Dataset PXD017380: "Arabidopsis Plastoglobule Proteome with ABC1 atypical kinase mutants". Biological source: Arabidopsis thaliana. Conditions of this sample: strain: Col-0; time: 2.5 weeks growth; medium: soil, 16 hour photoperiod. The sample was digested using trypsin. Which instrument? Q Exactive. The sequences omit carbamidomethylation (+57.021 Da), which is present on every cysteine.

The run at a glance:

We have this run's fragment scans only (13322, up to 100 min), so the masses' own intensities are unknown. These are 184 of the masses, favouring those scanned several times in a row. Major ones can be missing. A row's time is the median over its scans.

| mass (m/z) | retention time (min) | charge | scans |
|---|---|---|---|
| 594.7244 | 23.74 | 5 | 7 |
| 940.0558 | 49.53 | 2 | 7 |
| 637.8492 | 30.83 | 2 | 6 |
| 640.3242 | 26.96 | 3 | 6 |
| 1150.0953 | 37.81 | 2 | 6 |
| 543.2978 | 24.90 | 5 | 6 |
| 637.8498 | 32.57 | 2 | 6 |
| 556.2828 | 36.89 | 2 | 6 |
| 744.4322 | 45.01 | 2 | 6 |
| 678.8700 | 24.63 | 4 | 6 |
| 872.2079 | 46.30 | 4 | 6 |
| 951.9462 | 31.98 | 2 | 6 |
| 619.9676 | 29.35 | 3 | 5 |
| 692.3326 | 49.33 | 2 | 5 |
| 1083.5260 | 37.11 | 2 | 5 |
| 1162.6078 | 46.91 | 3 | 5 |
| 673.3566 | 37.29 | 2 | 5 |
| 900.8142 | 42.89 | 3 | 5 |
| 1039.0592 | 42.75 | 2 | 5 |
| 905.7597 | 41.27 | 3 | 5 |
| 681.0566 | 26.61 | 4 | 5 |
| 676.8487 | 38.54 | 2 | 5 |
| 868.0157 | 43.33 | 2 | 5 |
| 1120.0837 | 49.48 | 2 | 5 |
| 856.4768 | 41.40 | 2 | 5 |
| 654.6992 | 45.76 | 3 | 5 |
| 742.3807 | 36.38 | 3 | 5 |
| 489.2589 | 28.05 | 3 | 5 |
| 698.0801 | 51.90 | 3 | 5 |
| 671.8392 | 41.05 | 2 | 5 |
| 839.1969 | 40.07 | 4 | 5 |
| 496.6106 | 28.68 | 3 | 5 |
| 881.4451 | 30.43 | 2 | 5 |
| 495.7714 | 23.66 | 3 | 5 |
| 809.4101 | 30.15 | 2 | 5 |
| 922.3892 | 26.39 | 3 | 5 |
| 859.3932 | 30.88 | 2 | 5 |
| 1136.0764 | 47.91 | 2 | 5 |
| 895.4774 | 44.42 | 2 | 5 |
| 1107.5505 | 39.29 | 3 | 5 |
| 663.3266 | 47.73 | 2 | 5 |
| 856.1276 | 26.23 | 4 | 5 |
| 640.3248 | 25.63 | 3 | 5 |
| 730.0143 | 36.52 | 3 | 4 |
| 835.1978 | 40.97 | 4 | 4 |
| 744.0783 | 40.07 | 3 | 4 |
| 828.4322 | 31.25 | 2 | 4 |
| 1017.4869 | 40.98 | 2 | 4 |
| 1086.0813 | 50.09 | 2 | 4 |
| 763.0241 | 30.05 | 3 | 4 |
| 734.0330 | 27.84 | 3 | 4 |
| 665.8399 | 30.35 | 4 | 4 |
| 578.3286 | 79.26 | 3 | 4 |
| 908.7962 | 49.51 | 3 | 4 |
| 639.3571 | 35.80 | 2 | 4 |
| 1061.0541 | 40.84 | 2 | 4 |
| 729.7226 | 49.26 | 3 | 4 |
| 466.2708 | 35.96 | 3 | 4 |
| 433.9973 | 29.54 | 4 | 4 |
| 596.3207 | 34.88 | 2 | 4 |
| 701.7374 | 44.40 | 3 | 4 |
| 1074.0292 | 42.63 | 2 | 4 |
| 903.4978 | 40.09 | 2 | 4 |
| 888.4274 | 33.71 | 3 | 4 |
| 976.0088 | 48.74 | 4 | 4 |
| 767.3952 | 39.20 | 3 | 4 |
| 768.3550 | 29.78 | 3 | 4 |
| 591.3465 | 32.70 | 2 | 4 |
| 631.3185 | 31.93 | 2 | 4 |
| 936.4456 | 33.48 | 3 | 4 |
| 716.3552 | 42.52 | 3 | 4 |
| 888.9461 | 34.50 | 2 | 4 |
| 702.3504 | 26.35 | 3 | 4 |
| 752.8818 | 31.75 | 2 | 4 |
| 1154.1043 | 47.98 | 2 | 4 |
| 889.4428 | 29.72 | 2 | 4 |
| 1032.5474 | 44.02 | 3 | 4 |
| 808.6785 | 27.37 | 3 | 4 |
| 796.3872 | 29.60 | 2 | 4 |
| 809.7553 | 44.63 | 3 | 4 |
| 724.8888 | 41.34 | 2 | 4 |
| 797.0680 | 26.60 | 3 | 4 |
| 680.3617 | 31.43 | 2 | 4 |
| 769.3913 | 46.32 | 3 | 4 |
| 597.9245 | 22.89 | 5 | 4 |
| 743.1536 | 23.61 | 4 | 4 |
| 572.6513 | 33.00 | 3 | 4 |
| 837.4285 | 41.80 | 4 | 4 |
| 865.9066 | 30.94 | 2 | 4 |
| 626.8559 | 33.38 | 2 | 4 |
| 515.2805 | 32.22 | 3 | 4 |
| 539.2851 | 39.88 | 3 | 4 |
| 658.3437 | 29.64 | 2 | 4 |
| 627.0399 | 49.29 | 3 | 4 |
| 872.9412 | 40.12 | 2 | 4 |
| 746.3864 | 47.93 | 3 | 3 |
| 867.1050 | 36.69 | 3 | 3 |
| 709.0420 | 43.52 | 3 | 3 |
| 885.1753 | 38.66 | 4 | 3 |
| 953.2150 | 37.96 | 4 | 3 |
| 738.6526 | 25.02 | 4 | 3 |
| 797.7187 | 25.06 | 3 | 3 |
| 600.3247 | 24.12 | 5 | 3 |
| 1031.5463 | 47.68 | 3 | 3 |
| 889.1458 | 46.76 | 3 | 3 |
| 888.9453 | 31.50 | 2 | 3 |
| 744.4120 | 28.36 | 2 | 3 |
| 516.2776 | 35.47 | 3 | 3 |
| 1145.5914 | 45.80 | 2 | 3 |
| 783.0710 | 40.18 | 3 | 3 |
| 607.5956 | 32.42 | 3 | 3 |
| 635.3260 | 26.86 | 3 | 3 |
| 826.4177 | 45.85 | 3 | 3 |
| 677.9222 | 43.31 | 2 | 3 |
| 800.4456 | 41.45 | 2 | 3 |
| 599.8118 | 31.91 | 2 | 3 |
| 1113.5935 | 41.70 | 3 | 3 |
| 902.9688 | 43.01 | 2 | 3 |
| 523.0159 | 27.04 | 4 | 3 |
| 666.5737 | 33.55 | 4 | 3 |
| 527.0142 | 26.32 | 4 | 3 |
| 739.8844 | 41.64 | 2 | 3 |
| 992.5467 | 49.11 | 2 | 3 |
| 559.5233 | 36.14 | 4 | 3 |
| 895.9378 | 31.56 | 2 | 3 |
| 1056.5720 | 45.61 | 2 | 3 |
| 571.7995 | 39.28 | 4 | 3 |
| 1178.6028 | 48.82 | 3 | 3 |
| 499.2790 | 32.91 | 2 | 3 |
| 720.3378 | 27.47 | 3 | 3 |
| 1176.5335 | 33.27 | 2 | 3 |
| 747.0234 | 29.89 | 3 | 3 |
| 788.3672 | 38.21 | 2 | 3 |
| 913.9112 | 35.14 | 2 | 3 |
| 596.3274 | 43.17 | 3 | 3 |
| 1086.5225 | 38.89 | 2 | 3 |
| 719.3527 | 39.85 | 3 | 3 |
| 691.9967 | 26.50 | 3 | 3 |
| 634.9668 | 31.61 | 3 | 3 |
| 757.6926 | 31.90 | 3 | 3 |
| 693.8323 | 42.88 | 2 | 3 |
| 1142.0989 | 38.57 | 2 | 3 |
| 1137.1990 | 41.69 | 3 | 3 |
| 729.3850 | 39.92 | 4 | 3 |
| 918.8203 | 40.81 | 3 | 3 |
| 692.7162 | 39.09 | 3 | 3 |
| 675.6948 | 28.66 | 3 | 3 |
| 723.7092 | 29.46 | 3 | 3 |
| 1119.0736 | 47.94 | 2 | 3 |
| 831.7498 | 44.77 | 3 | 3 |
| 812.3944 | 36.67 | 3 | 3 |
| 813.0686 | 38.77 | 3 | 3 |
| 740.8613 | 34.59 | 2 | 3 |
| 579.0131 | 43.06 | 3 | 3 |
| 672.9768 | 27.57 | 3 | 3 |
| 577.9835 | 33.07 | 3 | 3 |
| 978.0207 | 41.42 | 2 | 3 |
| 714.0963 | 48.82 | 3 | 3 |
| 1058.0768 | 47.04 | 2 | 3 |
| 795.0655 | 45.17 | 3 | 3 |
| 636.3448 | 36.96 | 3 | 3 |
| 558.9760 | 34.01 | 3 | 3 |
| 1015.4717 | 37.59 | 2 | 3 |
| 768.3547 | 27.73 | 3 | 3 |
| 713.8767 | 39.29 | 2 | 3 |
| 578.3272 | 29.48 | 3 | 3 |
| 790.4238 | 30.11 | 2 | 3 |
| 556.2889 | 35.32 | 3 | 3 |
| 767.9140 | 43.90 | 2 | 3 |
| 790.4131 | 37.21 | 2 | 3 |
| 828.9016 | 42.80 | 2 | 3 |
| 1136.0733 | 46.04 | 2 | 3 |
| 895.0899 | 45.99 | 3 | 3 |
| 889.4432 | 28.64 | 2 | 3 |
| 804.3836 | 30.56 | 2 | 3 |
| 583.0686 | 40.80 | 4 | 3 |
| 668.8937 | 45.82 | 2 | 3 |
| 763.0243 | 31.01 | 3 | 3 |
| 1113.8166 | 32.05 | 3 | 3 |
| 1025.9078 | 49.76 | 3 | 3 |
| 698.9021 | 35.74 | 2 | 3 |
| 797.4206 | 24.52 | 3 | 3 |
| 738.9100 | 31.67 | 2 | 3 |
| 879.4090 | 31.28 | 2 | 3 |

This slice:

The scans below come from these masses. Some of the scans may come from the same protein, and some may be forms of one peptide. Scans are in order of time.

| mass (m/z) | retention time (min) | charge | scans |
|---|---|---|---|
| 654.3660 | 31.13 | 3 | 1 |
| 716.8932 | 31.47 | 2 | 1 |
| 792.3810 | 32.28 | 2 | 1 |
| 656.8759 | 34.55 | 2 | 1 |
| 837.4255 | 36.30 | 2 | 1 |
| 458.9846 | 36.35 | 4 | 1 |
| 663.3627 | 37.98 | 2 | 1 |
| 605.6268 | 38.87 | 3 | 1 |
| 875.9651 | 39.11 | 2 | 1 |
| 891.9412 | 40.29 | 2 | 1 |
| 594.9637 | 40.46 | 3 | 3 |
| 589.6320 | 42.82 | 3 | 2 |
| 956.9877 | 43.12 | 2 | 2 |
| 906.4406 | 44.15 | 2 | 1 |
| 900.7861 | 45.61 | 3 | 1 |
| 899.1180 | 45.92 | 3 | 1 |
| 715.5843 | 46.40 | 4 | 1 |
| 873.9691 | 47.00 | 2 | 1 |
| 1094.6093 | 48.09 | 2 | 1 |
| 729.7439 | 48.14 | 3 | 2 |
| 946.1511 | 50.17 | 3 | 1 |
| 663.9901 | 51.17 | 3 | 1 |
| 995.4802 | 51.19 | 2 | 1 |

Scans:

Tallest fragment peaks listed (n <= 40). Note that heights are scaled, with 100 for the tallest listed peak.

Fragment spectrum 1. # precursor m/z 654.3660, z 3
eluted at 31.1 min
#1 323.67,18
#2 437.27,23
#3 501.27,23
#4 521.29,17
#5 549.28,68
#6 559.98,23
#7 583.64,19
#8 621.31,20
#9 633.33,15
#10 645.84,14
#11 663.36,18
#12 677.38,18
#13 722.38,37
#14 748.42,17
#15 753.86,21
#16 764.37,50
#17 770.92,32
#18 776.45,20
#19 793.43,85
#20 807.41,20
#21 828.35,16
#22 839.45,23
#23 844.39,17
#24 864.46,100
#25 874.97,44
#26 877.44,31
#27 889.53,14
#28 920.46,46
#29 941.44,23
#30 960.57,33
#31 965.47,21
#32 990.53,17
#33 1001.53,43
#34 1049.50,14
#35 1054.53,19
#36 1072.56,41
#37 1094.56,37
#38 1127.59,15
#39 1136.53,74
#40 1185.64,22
Suggested sequence: IVAHNQLLAHAAAVDVYR
Assignment confidence: confident, 99%
Assigned peaks: 323.67 is b6-NH3^2+, 501.27 is y9^2+, 663.36 is b6, 722.38 is y6, 770.92 is y14^2+, 776.45 is b7, 793.43 is y7, 839.45 is y15^2+, 864.46 is y8, 874.97 is y16^2+, 889.53 is b8, 960.57 is b9, 1001.53 is y9, 1054.53 is y10-H2O, 1072.56 is y10, 1185.64 is y11

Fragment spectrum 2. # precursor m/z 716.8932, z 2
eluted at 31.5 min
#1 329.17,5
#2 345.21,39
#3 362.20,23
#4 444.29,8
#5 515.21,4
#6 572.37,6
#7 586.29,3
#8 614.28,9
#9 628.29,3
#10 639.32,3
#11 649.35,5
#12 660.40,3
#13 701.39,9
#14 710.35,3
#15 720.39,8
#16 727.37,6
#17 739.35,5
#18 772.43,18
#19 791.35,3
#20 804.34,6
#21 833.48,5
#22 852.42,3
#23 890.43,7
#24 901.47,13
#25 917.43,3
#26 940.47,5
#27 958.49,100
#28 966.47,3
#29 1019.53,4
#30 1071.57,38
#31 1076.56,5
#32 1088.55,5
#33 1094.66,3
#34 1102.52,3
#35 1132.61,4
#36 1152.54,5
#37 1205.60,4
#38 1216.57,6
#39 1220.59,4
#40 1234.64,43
Suggested sequence: VVYLGEAEQVPTK
Assignment confidence: confident, 99%
Assigned peaks: 345.21 is y3, 362.20 is b3, 444.29 is y4, 701.39 is y6, 772.43 is y7, 901.47 is y8, 940.47 is y9-H2O, 958.49 is y9, 1071.57 is y10, 1234.64 is y11

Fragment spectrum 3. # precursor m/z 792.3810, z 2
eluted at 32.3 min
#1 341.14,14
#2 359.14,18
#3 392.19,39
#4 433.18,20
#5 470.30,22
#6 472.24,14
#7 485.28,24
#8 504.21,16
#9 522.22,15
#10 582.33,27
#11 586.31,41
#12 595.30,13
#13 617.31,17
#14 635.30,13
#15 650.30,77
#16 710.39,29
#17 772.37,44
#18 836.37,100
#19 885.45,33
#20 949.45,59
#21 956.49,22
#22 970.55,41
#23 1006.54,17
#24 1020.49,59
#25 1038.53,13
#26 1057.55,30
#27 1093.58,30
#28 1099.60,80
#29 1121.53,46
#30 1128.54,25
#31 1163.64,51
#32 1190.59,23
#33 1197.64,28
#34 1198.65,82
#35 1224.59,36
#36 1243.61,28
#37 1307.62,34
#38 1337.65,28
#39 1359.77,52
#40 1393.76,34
Suggested sequence: IYDATAIGEPM(+15.99)AMGK
Assignment confidence: likely, 70%
Also possible: IYDATAIGEPMAM(+15.99)GK (unlikely, 15%)
Same sequence; the site is what is uncertain.
Assigned peaks (first sequence): 586.31 is y6-CH4SO, 635.30 is b6, 650.30 is y6, 772.37 is y8-CH4SO, 836.37 is y8, 885.45 is y9-CH4SO, 949.45 is y9, 956.49 is y10-CH4SO, 1020.49 is y10, 1121.53 is y11, 1243.61 is y13-CH4SO, 1307.62 is y13

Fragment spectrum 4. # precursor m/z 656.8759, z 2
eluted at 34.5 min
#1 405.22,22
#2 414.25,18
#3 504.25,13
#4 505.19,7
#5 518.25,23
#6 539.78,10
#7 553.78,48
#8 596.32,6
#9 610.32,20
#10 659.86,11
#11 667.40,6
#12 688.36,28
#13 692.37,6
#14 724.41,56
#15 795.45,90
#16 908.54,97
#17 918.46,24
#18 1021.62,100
Suggested sequence: YQIIAGLIEHR
Assignment confidence: confident, 99%
Assigned peaks: 405.22 is b3, 724.41 is y6, 795.45 is y7, 908.54 is y8, 1021.62 is y9

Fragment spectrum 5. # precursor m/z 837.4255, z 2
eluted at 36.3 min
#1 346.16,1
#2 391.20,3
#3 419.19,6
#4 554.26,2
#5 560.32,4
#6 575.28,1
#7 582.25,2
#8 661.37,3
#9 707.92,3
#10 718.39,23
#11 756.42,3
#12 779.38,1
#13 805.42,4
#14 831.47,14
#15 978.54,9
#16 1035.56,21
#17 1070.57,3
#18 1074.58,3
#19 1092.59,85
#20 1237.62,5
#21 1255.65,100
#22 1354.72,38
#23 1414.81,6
Suggested sequence: TAM(+15.99)VYGGFLGTSANLR
Assignment confidence: confident, 99%
Assigned peaks: 560.32 is y5, 575.28 is b6-CH4SO, 661.37 is y6, 718.39 is y7, 779.38 is b8-CH4SO, 831.47 is y8, 978.54 is y9, 1035.56 is y10, 1074.58 is y11-H2O, 1092.59 is y11, 1255.65 is y12, 1354.72 is y13

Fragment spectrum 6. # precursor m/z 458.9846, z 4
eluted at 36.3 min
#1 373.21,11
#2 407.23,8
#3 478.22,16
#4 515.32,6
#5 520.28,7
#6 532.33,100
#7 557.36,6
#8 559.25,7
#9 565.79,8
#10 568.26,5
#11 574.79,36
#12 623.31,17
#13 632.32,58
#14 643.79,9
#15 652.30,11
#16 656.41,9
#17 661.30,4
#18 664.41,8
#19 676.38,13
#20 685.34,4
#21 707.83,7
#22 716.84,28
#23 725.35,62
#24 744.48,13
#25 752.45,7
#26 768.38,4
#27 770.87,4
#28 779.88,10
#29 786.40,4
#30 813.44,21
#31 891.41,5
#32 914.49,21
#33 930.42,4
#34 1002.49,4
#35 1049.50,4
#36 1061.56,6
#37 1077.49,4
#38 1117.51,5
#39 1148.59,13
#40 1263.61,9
Suggested sequence: GLNVWDSFTHRFPEK
Assignment confidence: confident, 99%
Assigned peaks: 373.21 is y3, 407.23 is y6^2+, 520.28 is y4, 565.79 is y9-H2O^2+, 574.79 is y9^2+, 623.31 is y10-H2O^2+, 632.32 is y10^2+, 676.38 is y5, 685.34 is b6, 716.84 is y11-NH3^2+, 725.35 is y11^2+, 770.87 is b13-NH3^2+, 813.44 is y6, 914.49 is y7, 1002.49 is b9-H2O, 1061.56 is y8, 1148.59 is y9, 1263.61 is y10

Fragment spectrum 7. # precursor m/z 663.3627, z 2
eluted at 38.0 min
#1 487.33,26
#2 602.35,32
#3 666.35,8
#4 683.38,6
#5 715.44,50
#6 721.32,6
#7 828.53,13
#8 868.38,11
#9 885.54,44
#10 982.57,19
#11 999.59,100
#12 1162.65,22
Suggested sequence: YYNGLIDGLVAK
Assignment confidence: confident, 99%
Assigned peaks: 487.33 is y5, 602.35 is y6, 715.44 is y7, 885.54 is y9, 982.57 is y10-NH3, 999.59 is y10, 1162.65 is y11

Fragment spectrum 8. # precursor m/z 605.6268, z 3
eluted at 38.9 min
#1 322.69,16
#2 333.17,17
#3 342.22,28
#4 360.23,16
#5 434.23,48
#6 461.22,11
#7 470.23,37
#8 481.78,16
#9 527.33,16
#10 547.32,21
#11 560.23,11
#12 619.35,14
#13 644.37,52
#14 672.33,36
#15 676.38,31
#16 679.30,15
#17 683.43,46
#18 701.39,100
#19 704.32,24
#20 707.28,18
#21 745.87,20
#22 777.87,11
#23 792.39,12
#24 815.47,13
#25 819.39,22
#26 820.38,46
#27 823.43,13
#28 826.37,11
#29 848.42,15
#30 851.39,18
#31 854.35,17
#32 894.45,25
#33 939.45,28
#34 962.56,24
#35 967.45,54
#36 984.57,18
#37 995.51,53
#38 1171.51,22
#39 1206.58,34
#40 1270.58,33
Suggested sequence: IFFHGW(+31.99)FM(+15.99)GPLTEGK
Assignment confidence: probable, 85%
Assigned peaks: 322.69 is y6^2+, 333.17 is y3, 434.23 is y4, 547.32 is y5, 560.23 is int(FHGW(+31.99)), 644.37 is y6, 672.33 is y12-CH4SO^2+, 701.39 is y7, 704.32 is y12^2+, 745.87 is y13-CH4SO^2+, 777.87 is y13^2+, 792.39 is a6, 819.39 is y14-CH4SO^2+, 820.38 is b6, 848.42 is y8, 851.39 is y14^2+, 939.45 is a7, 967.45 is b7, 1171.51 is b9, 1206.58 is y11-CH4SO, 1270.58 is y11

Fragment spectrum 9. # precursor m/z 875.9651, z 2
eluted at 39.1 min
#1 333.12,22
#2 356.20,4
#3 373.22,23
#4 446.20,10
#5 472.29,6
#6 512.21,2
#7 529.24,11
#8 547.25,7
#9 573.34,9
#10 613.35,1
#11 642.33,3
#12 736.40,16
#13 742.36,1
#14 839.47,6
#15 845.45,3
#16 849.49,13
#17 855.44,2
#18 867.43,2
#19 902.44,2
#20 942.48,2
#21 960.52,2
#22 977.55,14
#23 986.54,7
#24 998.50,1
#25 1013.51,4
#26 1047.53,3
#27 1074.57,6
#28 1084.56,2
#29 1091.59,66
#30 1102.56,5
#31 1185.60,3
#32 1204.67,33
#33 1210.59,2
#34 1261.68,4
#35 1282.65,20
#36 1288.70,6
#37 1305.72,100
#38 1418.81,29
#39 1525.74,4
Suggested sequence: NW(+31.99)ITINQLYTVPTR
Assignment confidence: probable, 90%
Assigned peaks: 333.12 is b2, 373.22 is y3, 472.29 is y4, 547.25 is b4, 573.34 is y5, 642.33 is b5-H2O, 736.40 is y6, 849.49 is y7, 902.44 is b7, 960.52 is y8-NH3, 977.55 is y8, 998.50 is b8-NH3, 1074.57 is y9-NH3, 1091.59 is y9, 1204.67 is y10, 1288.70 is y11-NH3, 1305.72 is y11, 1418.81 is y12

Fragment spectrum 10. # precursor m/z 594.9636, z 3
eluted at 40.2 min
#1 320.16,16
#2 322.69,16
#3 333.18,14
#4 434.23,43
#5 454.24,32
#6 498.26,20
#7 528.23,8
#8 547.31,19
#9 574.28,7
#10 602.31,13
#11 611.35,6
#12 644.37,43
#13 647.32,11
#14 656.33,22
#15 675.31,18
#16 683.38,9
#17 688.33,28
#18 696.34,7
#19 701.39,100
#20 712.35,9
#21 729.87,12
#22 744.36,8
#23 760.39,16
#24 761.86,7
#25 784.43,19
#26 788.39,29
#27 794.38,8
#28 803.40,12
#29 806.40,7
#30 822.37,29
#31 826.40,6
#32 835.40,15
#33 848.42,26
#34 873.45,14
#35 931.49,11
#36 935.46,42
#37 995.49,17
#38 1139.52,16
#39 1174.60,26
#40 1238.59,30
Against scan 8, this peptide measures about 31.99 Da lighter. The peaks in common include that scan's y3, y4, y5, y6, y6^2+, y7 and y8. Shifted by that mass, divided by the ion's charge: that scan's b6 to 788.39, b7 to 935.46, b9 to 1139.52, y11 to 1238.59, y12^2+ to 688.33.
Suggested sequence: IFFHGWFM(+15.99)GPLTEGK
Assignment confidence: confident, 99%
Assigned peaks: 322.69 is y6^2+, 333.18 is y3, 434.23 is y4, 498.26 is y9^2+, 547.31 is y5, 602.31 is b5, 644.37 is y6, 656.33 is y12-CH4SO^2+, 683.38 is y7-H2O, 688.33 is y12^2+, 701.39 is y7, 729.87 is y13-CH4SO^2+, 761.86 is y13^2+, 784.43 is y8-CH4SO, 788.39 is b6, 803.40 is y14-CH4SO^2+, 826.40 is y14-H2O^2+, 835.40 is y14^2+, 848.42 is y8, 931.49 is y9-CH4SO, 935.46 is b7, 995.49 is y9, 1139.52 is b9, 1174.60 is y11-CH4SO, 1238.59 is y11

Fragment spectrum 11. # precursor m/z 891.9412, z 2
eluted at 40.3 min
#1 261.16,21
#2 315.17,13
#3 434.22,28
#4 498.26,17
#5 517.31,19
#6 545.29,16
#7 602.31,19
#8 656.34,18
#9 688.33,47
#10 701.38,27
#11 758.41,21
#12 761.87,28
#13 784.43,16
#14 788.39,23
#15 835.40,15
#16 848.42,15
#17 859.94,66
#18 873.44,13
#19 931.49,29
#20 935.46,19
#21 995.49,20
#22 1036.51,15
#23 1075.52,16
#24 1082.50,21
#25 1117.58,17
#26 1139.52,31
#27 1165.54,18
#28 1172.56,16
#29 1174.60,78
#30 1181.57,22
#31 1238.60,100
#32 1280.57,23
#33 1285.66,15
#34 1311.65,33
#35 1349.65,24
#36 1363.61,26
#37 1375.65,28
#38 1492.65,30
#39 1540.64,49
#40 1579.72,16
Same neutral mass as scan 10, in a different charge state and at about the same time. Shared peaks include scan 10's y4, y7, y8, y9, y11, y12^2+, y13^2+ and y14^2+.
Suggested sequence: IFFHGWFM(+15.99)GPLTEGK
Assignment confidence: confident, 99%
Assigned peaks: 261.16 is b2, 434.22 is y4, 498.26 is int(PLTEG), 545.29 is b4, 602.31 is b5, 688.33 is y12^2+, 701.38 is y7, 761.87 is y13^2+, 784.43 is y8-CH4SO, 788.39 is b6, 835.40 is y14^2+, 848.42 is y8, 859.94 is precursor-CH4SO^2+, 931.49 is y9-CH4SO, 935.46 is b7, 995.49 is y9, 1075.52 is b9-CH4SO, 1082.50 is b8, 1117.58 is y10-CH4SO, 1139.52 is b9, 1174.60 is y11-CH4SO, 1181.57 is y10, 1238.60 is y11, 1285.66 is b11-CH4SO, 1311.65 is y12-CH4SO, 1349.65 is b11, 1375.65 is y12, 1579.72 is b13

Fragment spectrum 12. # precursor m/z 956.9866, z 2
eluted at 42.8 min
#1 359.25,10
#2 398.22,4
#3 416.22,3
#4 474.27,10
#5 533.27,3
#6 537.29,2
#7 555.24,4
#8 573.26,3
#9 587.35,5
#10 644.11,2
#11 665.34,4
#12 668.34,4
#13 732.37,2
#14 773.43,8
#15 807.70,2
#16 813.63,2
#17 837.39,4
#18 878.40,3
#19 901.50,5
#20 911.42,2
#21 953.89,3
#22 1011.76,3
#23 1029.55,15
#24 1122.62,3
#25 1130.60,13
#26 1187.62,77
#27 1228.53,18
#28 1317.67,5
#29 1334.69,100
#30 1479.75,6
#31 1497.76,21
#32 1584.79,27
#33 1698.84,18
Suggested sequence: TLNSYFGTQQWIDLAR
Assignment confidence: confident, 99%
Assigned peaks: 359.25 is y3, 416.22 is b4, 474.27 is y4, 587.35 is y5, 773.43 is y6, 901.50 is y7, 1029.55 is y8, 1130.60 is y9, 1187.62 is y10, 1317.67 is y11-NH3, 1334.69 is y11, 1479.75 is y12-H2O, 1497.76 is y12, 1584.79 is y13, 1698.84 is y14

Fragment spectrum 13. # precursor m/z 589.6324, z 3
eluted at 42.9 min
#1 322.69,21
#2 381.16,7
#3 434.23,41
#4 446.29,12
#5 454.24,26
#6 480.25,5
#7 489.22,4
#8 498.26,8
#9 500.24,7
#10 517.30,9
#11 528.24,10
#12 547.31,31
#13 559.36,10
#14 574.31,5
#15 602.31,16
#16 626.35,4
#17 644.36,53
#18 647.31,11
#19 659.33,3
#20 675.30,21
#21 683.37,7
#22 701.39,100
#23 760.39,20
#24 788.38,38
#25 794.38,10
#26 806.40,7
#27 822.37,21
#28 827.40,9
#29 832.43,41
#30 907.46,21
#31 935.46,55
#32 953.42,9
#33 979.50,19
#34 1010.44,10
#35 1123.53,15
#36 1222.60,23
Relative to scan 11, the neutral mass is about 15.99 Da lighter. Shared peaks include that scan's b5, b7, y4 and y7. Shifted by that mass, divided by the ion's charge: that scan's b9 to 1123.53, y8 to 832.43, y9 to 979.50, y11 to 1222.60, y14^2+ to 827.40.
Suggested sequence: IFFHGWFMGPLTEGK
Assignment confidence: confident, 99%
Assigned peaks: 322.69 is y6^2+, 434.23 is y4, 498.26 is int(PLTEG), 547.31 is y5, 574.31 is a5, 602.31 is b5, 626.35 is y6-H2O, 644.36 is y6, 683.37 is y7-H2O, 701.39 is y7, 827.40 is y14^2+, 832.43 is y8, 907.46 is a7, 935.46 is b7, 979.50 is y9, 1123.53 is b9, 1222.60 is y11

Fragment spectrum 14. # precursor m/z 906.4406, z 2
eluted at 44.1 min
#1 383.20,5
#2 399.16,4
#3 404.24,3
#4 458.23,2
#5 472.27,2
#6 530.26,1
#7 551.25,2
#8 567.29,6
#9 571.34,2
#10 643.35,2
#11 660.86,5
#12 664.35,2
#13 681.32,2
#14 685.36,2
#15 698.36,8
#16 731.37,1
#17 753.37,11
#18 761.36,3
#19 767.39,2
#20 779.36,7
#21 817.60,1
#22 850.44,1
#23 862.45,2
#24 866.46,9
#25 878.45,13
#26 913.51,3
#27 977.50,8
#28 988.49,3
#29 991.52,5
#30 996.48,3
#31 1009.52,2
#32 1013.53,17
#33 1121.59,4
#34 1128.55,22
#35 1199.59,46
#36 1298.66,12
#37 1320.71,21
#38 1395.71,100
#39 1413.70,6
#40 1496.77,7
Suggested sequence: EGETPVADFLWYSAAR
Assignment confidence: confident, 99%
Assigned peaks: 383.20 is int(PVAD), 399.16 is b4-H2O, 530.26 is int(PVADF), 567.29 is y5, 643.35 is int(PVADFL), 698.36 is y12^2+, 753.37 is y6, 866.46 is y7, 1013.53 is y8, 1128.55 is y9, 1199.59 is y10, 1298.66 is y11, 1395.71 is y12, 1496.77 is y13

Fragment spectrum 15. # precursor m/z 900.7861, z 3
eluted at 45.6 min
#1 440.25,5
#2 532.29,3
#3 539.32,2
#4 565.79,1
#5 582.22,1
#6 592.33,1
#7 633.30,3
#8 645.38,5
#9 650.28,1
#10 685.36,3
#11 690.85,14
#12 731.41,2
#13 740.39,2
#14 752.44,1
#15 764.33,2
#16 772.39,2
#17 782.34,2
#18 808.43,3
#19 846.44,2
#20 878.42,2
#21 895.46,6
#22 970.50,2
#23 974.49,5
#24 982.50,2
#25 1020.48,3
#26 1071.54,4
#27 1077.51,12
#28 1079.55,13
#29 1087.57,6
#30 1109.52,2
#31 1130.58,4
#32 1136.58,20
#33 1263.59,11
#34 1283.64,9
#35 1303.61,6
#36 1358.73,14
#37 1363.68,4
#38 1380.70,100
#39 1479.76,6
Suggested sequence: STFDMSLPTQIVPFGPSSYLSAQAR
Assignment confidence: confident, 99%
Assigned peaks: 440.25 is int(LPTQ), 539.32 is int(PTQIV), 582.22 is b5, 645.38 is y6, 690.85 is y13^2+, 740.39 is y14^2+, 764.33 is b7-H2O, 782.34 is b7, 808.43 is y7, 895.46 is y8, 982.50 is y9, 1079.55 is y10, 1136.58 is y11, 1283.64 is y12, 1363.68 is y13-NH3, 1380.70 is y13, 1479.76 is y14

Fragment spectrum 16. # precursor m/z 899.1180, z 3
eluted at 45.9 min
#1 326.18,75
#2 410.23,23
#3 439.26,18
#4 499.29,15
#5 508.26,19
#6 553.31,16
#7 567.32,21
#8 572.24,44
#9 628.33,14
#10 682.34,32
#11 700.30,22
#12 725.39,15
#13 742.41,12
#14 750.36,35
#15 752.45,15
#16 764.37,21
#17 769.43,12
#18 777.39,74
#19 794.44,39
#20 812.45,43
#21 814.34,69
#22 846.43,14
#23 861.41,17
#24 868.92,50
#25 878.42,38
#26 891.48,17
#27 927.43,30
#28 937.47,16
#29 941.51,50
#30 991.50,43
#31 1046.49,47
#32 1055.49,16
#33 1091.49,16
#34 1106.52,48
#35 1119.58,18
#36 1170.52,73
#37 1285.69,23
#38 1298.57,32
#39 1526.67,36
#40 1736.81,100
Suggested sequence: QISVALEAFPLDLQDQLNQYM(+15.99)DK
Assignment confidence: confident, 99%
Assigned peaks: 439.26 is int(PLDL), 499.29 is b5, 567.32 is int(PLDLQ), 572.24 is y4, 682.34 is int(PLDLQD), 700.30 is y5, 794.44 is b8-H2O, 812.45 is b8, 814.34 is y6, 868.92 is y14^2+, 927.43 is y7, 941.51 is b9-H2O, 1055.49 is y8, 1106.52 is y9-CH4SO, 1170.52 is y9, 1298.57 is y10, 1526.67 is y12, 1736.81 is y14

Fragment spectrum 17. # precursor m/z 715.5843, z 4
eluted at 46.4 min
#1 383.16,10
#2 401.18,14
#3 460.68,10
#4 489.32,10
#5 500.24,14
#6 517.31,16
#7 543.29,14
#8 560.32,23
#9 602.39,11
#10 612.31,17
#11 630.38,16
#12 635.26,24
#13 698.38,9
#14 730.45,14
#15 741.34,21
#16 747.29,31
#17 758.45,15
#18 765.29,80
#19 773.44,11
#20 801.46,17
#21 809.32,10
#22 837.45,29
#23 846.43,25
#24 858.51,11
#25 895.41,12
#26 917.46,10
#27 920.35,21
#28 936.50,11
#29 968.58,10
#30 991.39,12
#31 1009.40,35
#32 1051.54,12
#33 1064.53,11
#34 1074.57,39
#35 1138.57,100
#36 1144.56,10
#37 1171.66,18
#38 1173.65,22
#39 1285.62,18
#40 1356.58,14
Suggested sequence: unknown

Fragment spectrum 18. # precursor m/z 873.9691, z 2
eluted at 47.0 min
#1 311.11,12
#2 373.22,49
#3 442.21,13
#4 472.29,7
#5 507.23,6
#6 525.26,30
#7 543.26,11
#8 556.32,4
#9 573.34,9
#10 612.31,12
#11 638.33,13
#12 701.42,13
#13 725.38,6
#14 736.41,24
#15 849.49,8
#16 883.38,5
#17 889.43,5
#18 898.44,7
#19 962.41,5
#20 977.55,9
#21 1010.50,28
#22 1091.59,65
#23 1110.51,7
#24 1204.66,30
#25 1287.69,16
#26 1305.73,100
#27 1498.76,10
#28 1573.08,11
Compared with scan 9, this peptide measures about 3.99 Da lighter. The peaks in common include scan 9's y4, y5, y6, y7, y8, y9, y10 and y11. Shifted by that mass: scan 9's b4 to 543.26, b7 to 898.44.
Suggested sequence: (+27.99)-NWITINQLYTVPTR
Assignment confidence: probable, 85%
Assigned peaks: 373.22 is y3, 442.21 is b3, 472.29 is y4, 525.26 is b4-H2O, 543.26 is b4, 556.32 is y5-NH3, 573.34 is y5, 638.33 is b5-H2O, 736.41 is y6, 849.49 is y7, 898.44 is b7, 977.55 is y8, 1091.59 is y9, 1204.66 is y10, 1287.69 is y11-H2O, 1305.73 is y11

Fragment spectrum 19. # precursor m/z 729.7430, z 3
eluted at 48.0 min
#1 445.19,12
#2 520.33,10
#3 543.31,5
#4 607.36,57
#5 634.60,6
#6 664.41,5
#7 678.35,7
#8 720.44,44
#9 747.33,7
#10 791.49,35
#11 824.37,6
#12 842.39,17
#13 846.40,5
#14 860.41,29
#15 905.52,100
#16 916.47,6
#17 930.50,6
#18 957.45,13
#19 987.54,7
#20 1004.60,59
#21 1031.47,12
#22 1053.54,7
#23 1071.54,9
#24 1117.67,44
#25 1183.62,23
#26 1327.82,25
Suggested sequence: LSDELSSQPLLVNAISFVVR
Assignment confidence: confident, 99%
Assigned peaks: 445.19 is b4, 520.33 is y4, 607.36 is y5, 664.41 is y12^2+, 720.44 is y6, 791.49 is y7, 842.39 is b8-H2O, 860.41 is b8, 905.52 is y8, 957.45 is b9, 1004.60 is y9, 1117.67 is y10, 1183.62 is b11, 1327.82 is y12

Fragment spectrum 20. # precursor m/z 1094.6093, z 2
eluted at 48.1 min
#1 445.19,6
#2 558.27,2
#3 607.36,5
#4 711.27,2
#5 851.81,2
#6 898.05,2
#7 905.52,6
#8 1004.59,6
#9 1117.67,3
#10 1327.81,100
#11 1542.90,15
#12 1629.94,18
Suggested sequence: LSDELSSQPLLVNAISFVVR with an M+1 precursor
Assignment confidence: probable, 90%
Assigned peaks: 445.19 is b4, 607.36 is y5, 905.52 is y8, 1004.59 is y9, 1117.67 is y10, 1327.81 is y12, 1542.90 is y14, 1629.94 is y15

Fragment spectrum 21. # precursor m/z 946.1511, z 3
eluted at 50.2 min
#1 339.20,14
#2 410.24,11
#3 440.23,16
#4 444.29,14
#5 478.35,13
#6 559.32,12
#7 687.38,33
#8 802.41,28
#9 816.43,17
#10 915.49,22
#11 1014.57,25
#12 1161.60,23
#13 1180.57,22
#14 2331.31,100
Suggested sequence: ANGIEALFPIQASTFDM(+15.99)VLDGADLVGR
Assignment confidence: probable, 90%
Assigned peaks: 339.20 is int(PIQ), 410.24 is int(PIQA), 444.29 is y4, 559.32 is y5, 687.38 is y7, 802.41 is y8, 816.43 is b8, 915.49 is y9, 1014.57 is y10, 1161.60 is y11

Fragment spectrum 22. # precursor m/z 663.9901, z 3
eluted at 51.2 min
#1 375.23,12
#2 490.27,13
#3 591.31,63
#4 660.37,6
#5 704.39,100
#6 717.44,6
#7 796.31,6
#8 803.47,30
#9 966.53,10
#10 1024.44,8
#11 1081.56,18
Suggested sequence: ENFFEEIDYVITDTVR
Assignment confidence: confident, 99%
Assigned peaks: 490.27 is y4, 591.31 is y5, 704.39 is y6, 796.31 is b6, 803.47 is y7, 966.53 is y8, 1024.44 is b8, 1081.56 is y9

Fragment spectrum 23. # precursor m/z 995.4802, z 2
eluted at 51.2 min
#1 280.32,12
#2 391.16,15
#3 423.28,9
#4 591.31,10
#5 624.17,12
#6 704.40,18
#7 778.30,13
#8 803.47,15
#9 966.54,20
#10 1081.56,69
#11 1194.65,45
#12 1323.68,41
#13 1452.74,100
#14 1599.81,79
Same neutral mass as scan 22, in a different charge state and at about the same time. Shared peaks include that scan's y5, y6, y7, y8 and y9.
Suggested sequence: ENFFEEIDYVITDTVR
Assignment confidence: confident, 99%
Assigned peaks: 391.16 is b3, 591.31 is y5, 704.40 is y6, 778.30 is b6-H2O, 803.47 is y7, 966.54 is y8, 1081.56 is y9, 1194.65 is y10, 1323.68 is y11, 1452.74 is y12, 1599.81 is y13

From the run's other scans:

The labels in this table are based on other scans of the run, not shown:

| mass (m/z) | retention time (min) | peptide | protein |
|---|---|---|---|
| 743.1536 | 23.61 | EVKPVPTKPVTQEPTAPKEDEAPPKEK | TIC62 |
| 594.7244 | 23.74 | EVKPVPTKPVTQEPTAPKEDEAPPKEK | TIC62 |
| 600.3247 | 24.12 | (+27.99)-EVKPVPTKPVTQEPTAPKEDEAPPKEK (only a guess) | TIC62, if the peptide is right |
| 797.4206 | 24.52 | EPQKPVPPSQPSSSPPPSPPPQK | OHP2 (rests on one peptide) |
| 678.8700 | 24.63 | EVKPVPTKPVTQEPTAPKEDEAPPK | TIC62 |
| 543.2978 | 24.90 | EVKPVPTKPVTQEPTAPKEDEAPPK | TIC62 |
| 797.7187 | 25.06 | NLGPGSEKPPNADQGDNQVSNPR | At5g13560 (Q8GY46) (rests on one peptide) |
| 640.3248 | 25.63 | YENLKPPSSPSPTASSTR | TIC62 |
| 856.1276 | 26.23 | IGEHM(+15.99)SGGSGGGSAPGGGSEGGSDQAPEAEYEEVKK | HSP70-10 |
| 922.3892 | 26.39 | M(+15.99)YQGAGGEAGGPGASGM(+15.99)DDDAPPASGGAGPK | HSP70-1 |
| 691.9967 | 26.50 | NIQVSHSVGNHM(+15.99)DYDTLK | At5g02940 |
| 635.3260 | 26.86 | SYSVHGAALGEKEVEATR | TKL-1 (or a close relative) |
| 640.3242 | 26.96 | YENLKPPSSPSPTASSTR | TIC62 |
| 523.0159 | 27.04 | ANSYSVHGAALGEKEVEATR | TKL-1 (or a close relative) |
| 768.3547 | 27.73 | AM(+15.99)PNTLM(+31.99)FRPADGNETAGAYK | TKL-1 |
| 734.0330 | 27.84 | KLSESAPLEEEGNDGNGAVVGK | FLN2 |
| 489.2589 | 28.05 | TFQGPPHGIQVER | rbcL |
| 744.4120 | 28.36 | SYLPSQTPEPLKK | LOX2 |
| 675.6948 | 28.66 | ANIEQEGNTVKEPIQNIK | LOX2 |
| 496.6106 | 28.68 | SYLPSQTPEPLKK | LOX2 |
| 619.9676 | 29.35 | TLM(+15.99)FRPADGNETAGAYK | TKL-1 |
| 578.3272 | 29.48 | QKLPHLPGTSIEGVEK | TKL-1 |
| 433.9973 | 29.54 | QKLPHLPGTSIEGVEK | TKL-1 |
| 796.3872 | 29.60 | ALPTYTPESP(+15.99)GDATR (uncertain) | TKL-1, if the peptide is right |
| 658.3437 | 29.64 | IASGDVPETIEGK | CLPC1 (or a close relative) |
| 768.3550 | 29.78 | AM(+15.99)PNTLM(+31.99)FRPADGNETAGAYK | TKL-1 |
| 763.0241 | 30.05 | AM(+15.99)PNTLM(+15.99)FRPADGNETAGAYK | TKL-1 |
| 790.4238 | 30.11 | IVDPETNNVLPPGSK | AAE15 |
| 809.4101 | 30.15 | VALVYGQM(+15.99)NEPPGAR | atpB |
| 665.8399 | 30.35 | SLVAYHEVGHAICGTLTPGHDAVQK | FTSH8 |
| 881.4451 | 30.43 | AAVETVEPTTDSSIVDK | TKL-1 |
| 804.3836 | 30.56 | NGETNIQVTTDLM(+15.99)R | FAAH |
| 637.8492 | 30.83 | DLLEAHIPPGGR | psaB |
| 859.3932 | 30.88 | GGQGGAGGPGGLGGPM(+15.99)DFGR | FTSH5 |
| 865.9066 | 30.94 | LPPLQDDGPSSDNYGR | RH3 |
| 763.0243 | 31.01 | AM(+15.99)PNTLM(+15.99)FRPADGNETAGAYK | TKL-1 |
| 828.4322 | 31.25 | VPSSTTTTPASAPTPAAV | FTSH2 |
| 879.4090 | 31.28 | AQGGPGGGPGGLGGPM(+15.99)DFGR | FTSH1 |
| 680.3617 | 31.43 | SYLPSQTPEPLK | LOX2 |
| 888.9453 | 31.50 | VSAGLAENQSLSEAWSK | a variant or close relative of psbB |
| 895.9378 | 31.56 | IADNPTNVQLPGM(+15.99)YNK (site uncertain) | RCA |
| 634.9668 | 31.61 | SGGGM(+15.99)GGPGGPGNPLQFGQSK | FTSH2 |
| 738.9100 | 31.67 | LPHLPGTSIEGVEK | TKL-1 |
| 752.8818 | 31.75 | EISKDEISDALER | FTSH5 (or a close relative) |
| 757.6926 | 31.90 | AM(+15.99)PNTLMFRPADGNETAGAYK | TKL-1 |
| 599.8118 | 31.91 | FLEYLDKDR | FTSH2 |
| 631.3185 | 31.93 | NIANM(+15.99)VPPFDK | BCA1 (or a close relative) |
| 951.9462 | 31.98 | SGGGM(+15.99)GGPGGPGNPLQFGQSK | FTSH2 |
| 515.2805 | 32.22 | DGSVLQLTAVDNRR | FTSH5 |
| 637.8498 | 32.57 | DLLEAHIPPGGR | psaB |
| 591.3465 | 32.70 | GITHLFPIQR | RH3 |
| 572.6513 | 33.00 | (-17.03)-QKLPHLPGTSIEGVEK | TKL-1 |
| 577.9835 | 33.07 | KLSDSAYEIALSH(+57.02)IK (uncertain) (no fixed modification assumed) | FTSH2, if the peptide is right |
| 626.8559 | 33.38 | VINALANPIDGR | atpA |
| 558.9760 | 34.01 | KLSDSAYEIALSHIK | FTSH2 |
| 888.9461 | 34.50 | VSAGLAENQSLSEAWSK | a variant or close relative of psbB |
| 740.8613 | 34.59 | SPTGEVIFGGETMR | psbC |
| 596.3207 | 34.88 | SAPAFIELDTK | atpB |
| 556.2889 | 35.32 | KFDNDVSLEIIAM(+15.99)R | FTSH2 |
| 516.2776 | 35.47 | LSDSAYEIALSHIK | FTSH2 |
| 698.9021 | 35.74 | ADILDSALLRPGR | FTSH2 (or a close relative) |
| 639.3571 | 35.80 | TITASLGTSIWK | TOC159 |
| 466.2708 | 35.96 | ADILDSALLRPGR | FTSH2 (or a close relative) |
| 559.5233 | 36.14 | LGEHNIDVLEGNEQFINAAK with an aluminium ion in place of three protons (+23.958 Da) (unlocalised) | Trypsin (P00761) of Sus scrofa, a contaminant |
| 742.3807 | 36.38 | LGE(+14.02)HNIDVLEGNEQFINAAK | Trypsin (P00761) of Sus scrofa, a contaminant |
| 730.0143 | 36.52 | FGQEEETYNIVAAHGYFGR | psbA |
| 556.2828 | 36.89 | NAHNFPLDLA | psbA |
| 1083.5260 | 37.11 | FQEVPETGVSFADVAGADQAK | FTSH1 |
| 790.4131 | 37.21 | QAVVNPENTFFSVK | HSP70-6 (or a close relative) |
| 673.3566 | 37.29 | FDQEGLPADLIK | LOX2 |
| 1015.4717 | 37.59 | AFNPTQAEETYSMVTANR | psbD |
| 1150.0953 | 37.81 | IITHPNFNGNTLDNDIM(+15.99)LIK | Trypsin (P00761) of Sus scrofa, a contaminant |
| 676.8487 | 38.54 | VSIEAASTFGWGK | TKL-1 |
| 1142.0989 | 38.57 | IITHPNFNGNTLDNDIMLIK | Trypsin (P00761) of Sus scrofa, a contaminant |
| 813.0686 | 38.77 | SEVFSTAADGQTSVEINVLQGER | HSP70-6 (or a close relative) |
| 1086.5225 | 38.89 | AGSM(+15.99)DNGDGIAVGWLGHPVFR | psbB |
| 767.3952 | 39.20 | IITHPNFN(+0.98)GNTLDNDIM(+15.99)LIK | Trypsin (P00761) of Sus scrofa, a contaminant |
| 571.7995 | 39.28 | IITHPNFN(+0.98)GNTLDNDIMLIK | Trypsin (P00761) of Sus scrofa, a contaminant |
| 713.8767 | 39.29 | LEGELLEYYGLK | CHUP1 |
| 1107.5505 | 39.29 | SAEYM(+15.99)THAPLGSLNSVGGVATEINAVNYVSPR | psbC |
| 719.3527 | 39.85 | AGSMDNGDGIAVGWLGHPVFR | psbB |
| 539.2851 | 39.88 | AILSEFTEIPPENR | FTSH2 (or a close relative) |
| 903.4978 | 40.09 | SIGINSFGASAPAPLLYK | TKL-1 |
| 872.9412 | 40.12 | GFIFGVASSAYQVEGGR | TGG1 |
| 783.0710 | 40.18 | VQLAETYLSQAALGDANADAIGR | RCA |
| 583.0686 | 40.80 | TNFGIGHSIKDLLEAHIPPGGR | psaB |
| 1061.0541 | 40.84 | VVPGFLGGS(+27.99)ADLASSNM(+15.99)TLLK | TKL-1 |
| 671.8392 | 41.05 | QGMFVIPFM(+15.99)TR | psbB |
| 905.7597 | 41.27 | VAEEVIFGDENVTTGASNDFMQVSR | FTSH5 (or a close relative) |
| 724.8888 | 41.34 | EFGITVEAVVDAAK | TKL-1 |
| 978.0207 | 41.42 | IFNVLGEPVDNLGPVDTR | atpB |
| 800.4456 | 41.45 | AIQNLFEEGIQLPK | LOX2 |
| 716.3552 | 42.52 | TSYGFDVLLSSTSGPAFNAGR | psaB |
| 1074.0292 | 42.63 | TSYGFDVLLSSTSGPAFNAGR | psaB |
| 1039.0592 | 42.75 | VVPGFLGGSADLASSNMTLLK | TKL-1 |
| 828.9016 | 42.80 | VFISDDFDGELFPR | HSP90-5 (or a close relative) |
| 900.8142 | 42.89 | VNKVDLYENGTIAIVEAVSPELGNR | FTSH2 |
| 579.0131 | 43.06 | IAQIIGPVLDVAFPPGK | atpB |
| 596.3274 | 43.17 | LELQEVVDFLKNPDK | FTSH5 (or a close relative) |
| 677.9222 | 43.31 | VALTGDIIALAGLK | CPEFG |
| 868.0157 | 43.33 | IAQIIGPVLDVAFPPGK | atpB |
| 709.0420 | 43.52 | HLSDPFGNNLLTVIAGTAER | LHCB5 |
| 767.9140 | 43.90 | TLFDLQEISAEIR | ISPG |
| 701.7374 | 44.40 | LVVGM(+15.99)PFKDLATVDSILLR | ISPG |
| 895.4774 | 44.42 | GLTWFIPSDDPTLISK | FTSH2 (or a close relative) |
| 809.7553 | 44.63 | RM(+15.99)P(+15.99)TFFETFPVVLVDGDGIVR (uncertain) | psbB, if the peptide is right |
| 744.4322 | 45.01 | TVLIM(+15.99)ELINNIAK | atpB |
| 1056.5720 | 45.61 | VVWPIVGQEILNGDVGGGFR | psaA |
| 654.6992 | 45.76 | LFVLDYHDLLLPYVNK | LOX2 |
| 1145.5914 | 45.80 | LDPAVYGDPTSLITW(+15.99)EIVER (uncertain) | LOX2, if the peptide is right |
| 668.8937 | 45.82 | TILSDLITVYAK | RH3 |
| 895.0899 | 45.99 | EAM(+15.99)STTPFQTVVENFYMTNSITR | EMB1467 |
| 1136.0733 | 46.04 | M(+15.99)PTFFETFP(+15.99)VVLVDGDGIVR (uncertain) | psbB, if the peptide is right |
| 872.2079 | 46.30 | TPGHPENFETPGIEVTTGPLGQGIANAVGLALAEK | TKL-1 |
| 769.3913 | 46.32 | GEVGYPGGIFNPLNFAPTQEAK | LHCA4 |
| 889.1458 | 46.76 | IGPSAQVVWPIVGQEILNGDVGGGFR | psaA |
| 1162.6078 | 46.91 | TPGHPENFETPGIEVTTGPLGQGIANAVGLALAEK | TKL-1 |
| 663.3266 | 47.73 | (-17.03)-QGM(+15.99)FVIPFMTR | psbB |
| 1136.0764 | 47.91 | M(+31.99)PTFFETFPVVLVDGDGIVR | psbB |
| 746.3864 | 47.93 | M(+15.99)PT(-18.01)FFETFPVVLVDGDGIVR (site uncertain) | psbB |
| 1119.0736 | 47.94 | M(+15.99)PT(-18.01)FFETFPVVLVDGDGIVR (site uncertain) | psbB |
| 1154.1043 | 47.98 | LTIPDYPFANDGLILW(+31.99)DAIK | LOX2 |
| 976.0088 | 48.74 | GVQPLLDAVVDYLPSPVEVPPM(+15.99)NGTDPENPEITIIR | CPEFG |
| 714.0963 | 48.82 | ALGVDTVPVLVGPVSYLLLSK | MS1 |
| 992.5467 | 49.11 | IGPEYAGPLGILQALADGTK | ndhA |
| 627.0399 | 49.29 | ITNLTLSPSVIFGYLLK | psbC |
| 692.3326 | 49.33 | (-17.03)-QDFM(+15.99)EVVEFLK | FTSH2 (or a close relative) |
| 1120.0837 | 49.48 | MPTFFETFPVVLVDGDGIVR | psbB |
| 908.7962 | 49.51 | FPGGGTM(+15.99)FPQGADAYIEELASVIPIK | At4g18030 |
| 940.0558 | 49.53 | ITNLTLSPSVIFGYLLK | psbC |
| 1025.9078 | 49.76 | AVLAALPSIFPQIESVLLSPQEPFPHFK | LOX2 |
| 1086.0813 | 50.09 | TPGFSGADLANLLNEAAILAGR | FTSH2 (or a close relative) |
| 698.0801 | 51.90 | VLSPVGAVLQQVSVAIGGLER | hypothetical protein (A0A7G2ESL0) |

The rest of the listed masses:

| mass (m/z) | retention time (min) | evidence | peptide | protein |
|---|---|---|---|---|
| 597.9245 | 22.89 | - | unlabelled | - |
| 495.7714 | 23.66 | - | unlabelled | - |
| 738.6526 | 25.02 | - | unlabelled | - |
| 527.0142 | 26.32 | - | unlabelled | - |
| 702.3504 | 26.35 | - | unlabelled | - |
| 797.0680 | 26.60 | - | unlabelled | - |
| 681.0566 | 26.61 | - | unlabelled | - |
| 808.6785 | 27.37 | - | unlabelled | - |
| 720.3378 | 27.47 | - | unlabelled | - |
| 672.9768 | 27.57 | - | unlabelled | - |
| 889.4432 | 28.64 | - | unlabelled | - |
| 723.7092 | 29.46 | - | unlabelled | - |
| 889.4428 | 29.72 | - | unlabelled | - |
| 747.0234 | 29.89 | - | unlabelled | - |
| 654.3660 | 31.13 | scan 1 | IVAHNQLLAHAAAVDVYR | TGG1 |
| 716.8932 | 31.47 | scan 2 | VVYLGEAEQVPTK | RER6 |
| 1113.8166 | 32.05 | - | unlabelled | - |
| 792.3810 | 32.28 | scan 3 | IYDATAIGEPM(+15.99)AMGK (site uncertain) | RER6 |
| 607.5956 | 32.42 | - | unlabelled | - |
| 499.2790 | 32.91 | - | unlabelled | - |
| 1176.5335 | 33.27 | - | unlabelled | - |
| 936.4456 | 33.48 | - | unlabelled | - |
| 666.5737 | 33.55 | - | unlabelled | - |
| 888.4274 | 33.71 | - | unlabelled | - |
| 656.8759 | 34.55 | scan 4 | YQIIAGLIEHR | RER6 (or a close relative) |
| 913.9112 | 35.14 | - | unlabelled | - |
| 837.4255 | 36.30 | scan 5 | TAM(+15.99)VYGGFLGTSANLR | RER6 |
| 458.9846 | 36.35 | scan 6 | GLNVWDSFTHRFPEK | TGG1 |
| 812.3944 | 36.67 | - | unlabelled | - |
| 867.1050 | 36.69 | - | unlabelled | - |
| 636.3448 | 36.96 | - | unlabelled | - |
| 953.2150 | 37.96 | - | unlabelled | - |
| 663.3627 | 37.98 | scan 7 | YYNGLIDGLVAK | TGG1 |
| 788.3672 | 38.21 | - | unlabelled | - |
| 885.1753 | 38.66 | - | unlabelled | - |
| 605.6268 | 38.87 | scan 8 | IFFHGW(+31.99)FM(+15.99)GPLTEGK | TGG1 |
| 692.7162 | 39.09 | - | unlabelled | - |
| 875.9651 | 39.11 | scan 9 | NW(+31.99)ITINQLYTVPTR | TGG1 |
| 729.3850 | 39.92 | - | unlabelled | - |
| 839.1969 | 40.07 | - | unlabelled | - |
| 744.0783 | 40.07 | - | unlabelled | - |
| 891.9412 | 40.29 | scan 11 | IFFHGWFM(+15.99)GPLTEGK | TGG1 |
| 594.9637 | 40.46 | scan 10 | IFFHGWFM(+15.99)GPLTEGK | TGG1 |
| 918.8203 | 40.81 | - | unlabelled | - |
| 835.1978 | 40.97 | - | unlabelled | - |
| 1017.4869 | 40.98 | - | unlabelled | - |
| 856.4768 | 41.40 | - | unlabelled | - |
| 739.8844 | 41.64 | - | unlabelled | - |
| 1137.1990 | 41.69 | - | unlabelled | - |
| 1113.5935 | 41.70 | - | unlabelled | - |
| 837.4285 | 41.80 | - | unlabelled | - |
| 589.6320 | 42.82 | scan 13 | IFFHGWFMGPLTEGK | TGG1 |
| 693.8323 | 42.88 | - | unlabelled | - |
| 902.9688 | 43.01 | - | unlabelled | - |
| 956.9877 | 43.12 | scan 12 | TLNSYFGTQQWIDLAR | RER6 |
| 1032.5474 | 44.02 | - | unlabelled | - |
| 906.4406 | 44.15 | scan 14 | EGETPVADFLWYSAAR | RER6 |
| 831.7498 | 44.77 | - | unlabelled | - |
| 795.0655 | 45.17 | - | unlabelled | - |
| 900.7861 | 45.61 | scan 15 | STFDMSLPTQIVPFGPSSYLSAQAR | RER6 |
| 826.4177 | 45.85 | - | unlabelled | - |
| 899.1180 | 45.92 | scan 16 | QISVALEAFPLDLQDQLNQYM(+15.99)DK | RER6 |
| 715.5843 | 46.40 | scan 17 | unlabelled | - |
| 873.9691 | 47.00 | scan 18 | (+27.99)-NWITINQLYTVPTR | TGG1 |
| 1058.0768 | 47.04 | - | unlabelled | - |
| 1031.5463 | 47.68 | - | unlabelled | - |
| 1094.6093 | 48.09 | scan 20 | LSDELSSQPLLVNAISFVVR with an M+1 precursor | RER6 |
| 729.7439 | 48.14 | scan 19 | LSDELSSQPLLVNAISFVVR | RER6 |
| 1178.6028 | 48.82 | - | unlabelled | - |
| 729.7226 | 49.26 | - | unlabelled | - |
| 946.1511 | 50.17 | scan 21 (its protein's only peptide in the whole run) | ANGIEALFPIQASTFDM(+15.99)VLDGADLVGR | RH7 (rests on one peptide) |
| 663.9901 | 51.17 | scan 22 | ENFFEEIDYVITDTVR | RER6 |
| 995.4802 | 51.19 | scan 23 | ENFFEEIDYVITDTVR | RER6 |
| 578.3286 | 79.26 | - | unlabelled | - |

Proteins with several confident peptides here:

- Scans 1, 6, 7, 8, 9, 10, 11, 13 and 18: 5 peptides of Myrosinase 1 (TGG1, P37702). These scans cover residues 65-79, 138-149, 199-212, 243-260 and 298-312 of its 541 residues.
- Scans 2, 3, 4, 5, 12, 14, 15, 16, 19, 20, 22 and 23: 10 peptides of Protein RETICULATA-RELATED 6, chloroplastic (RER6, Q8RWG3). These scans cover residues 133-147, 161-173, 196-218, 302-326, 396-411, 512-527 and 641-703 of its 745 residues. 1 of the peptides could also come from a close relative.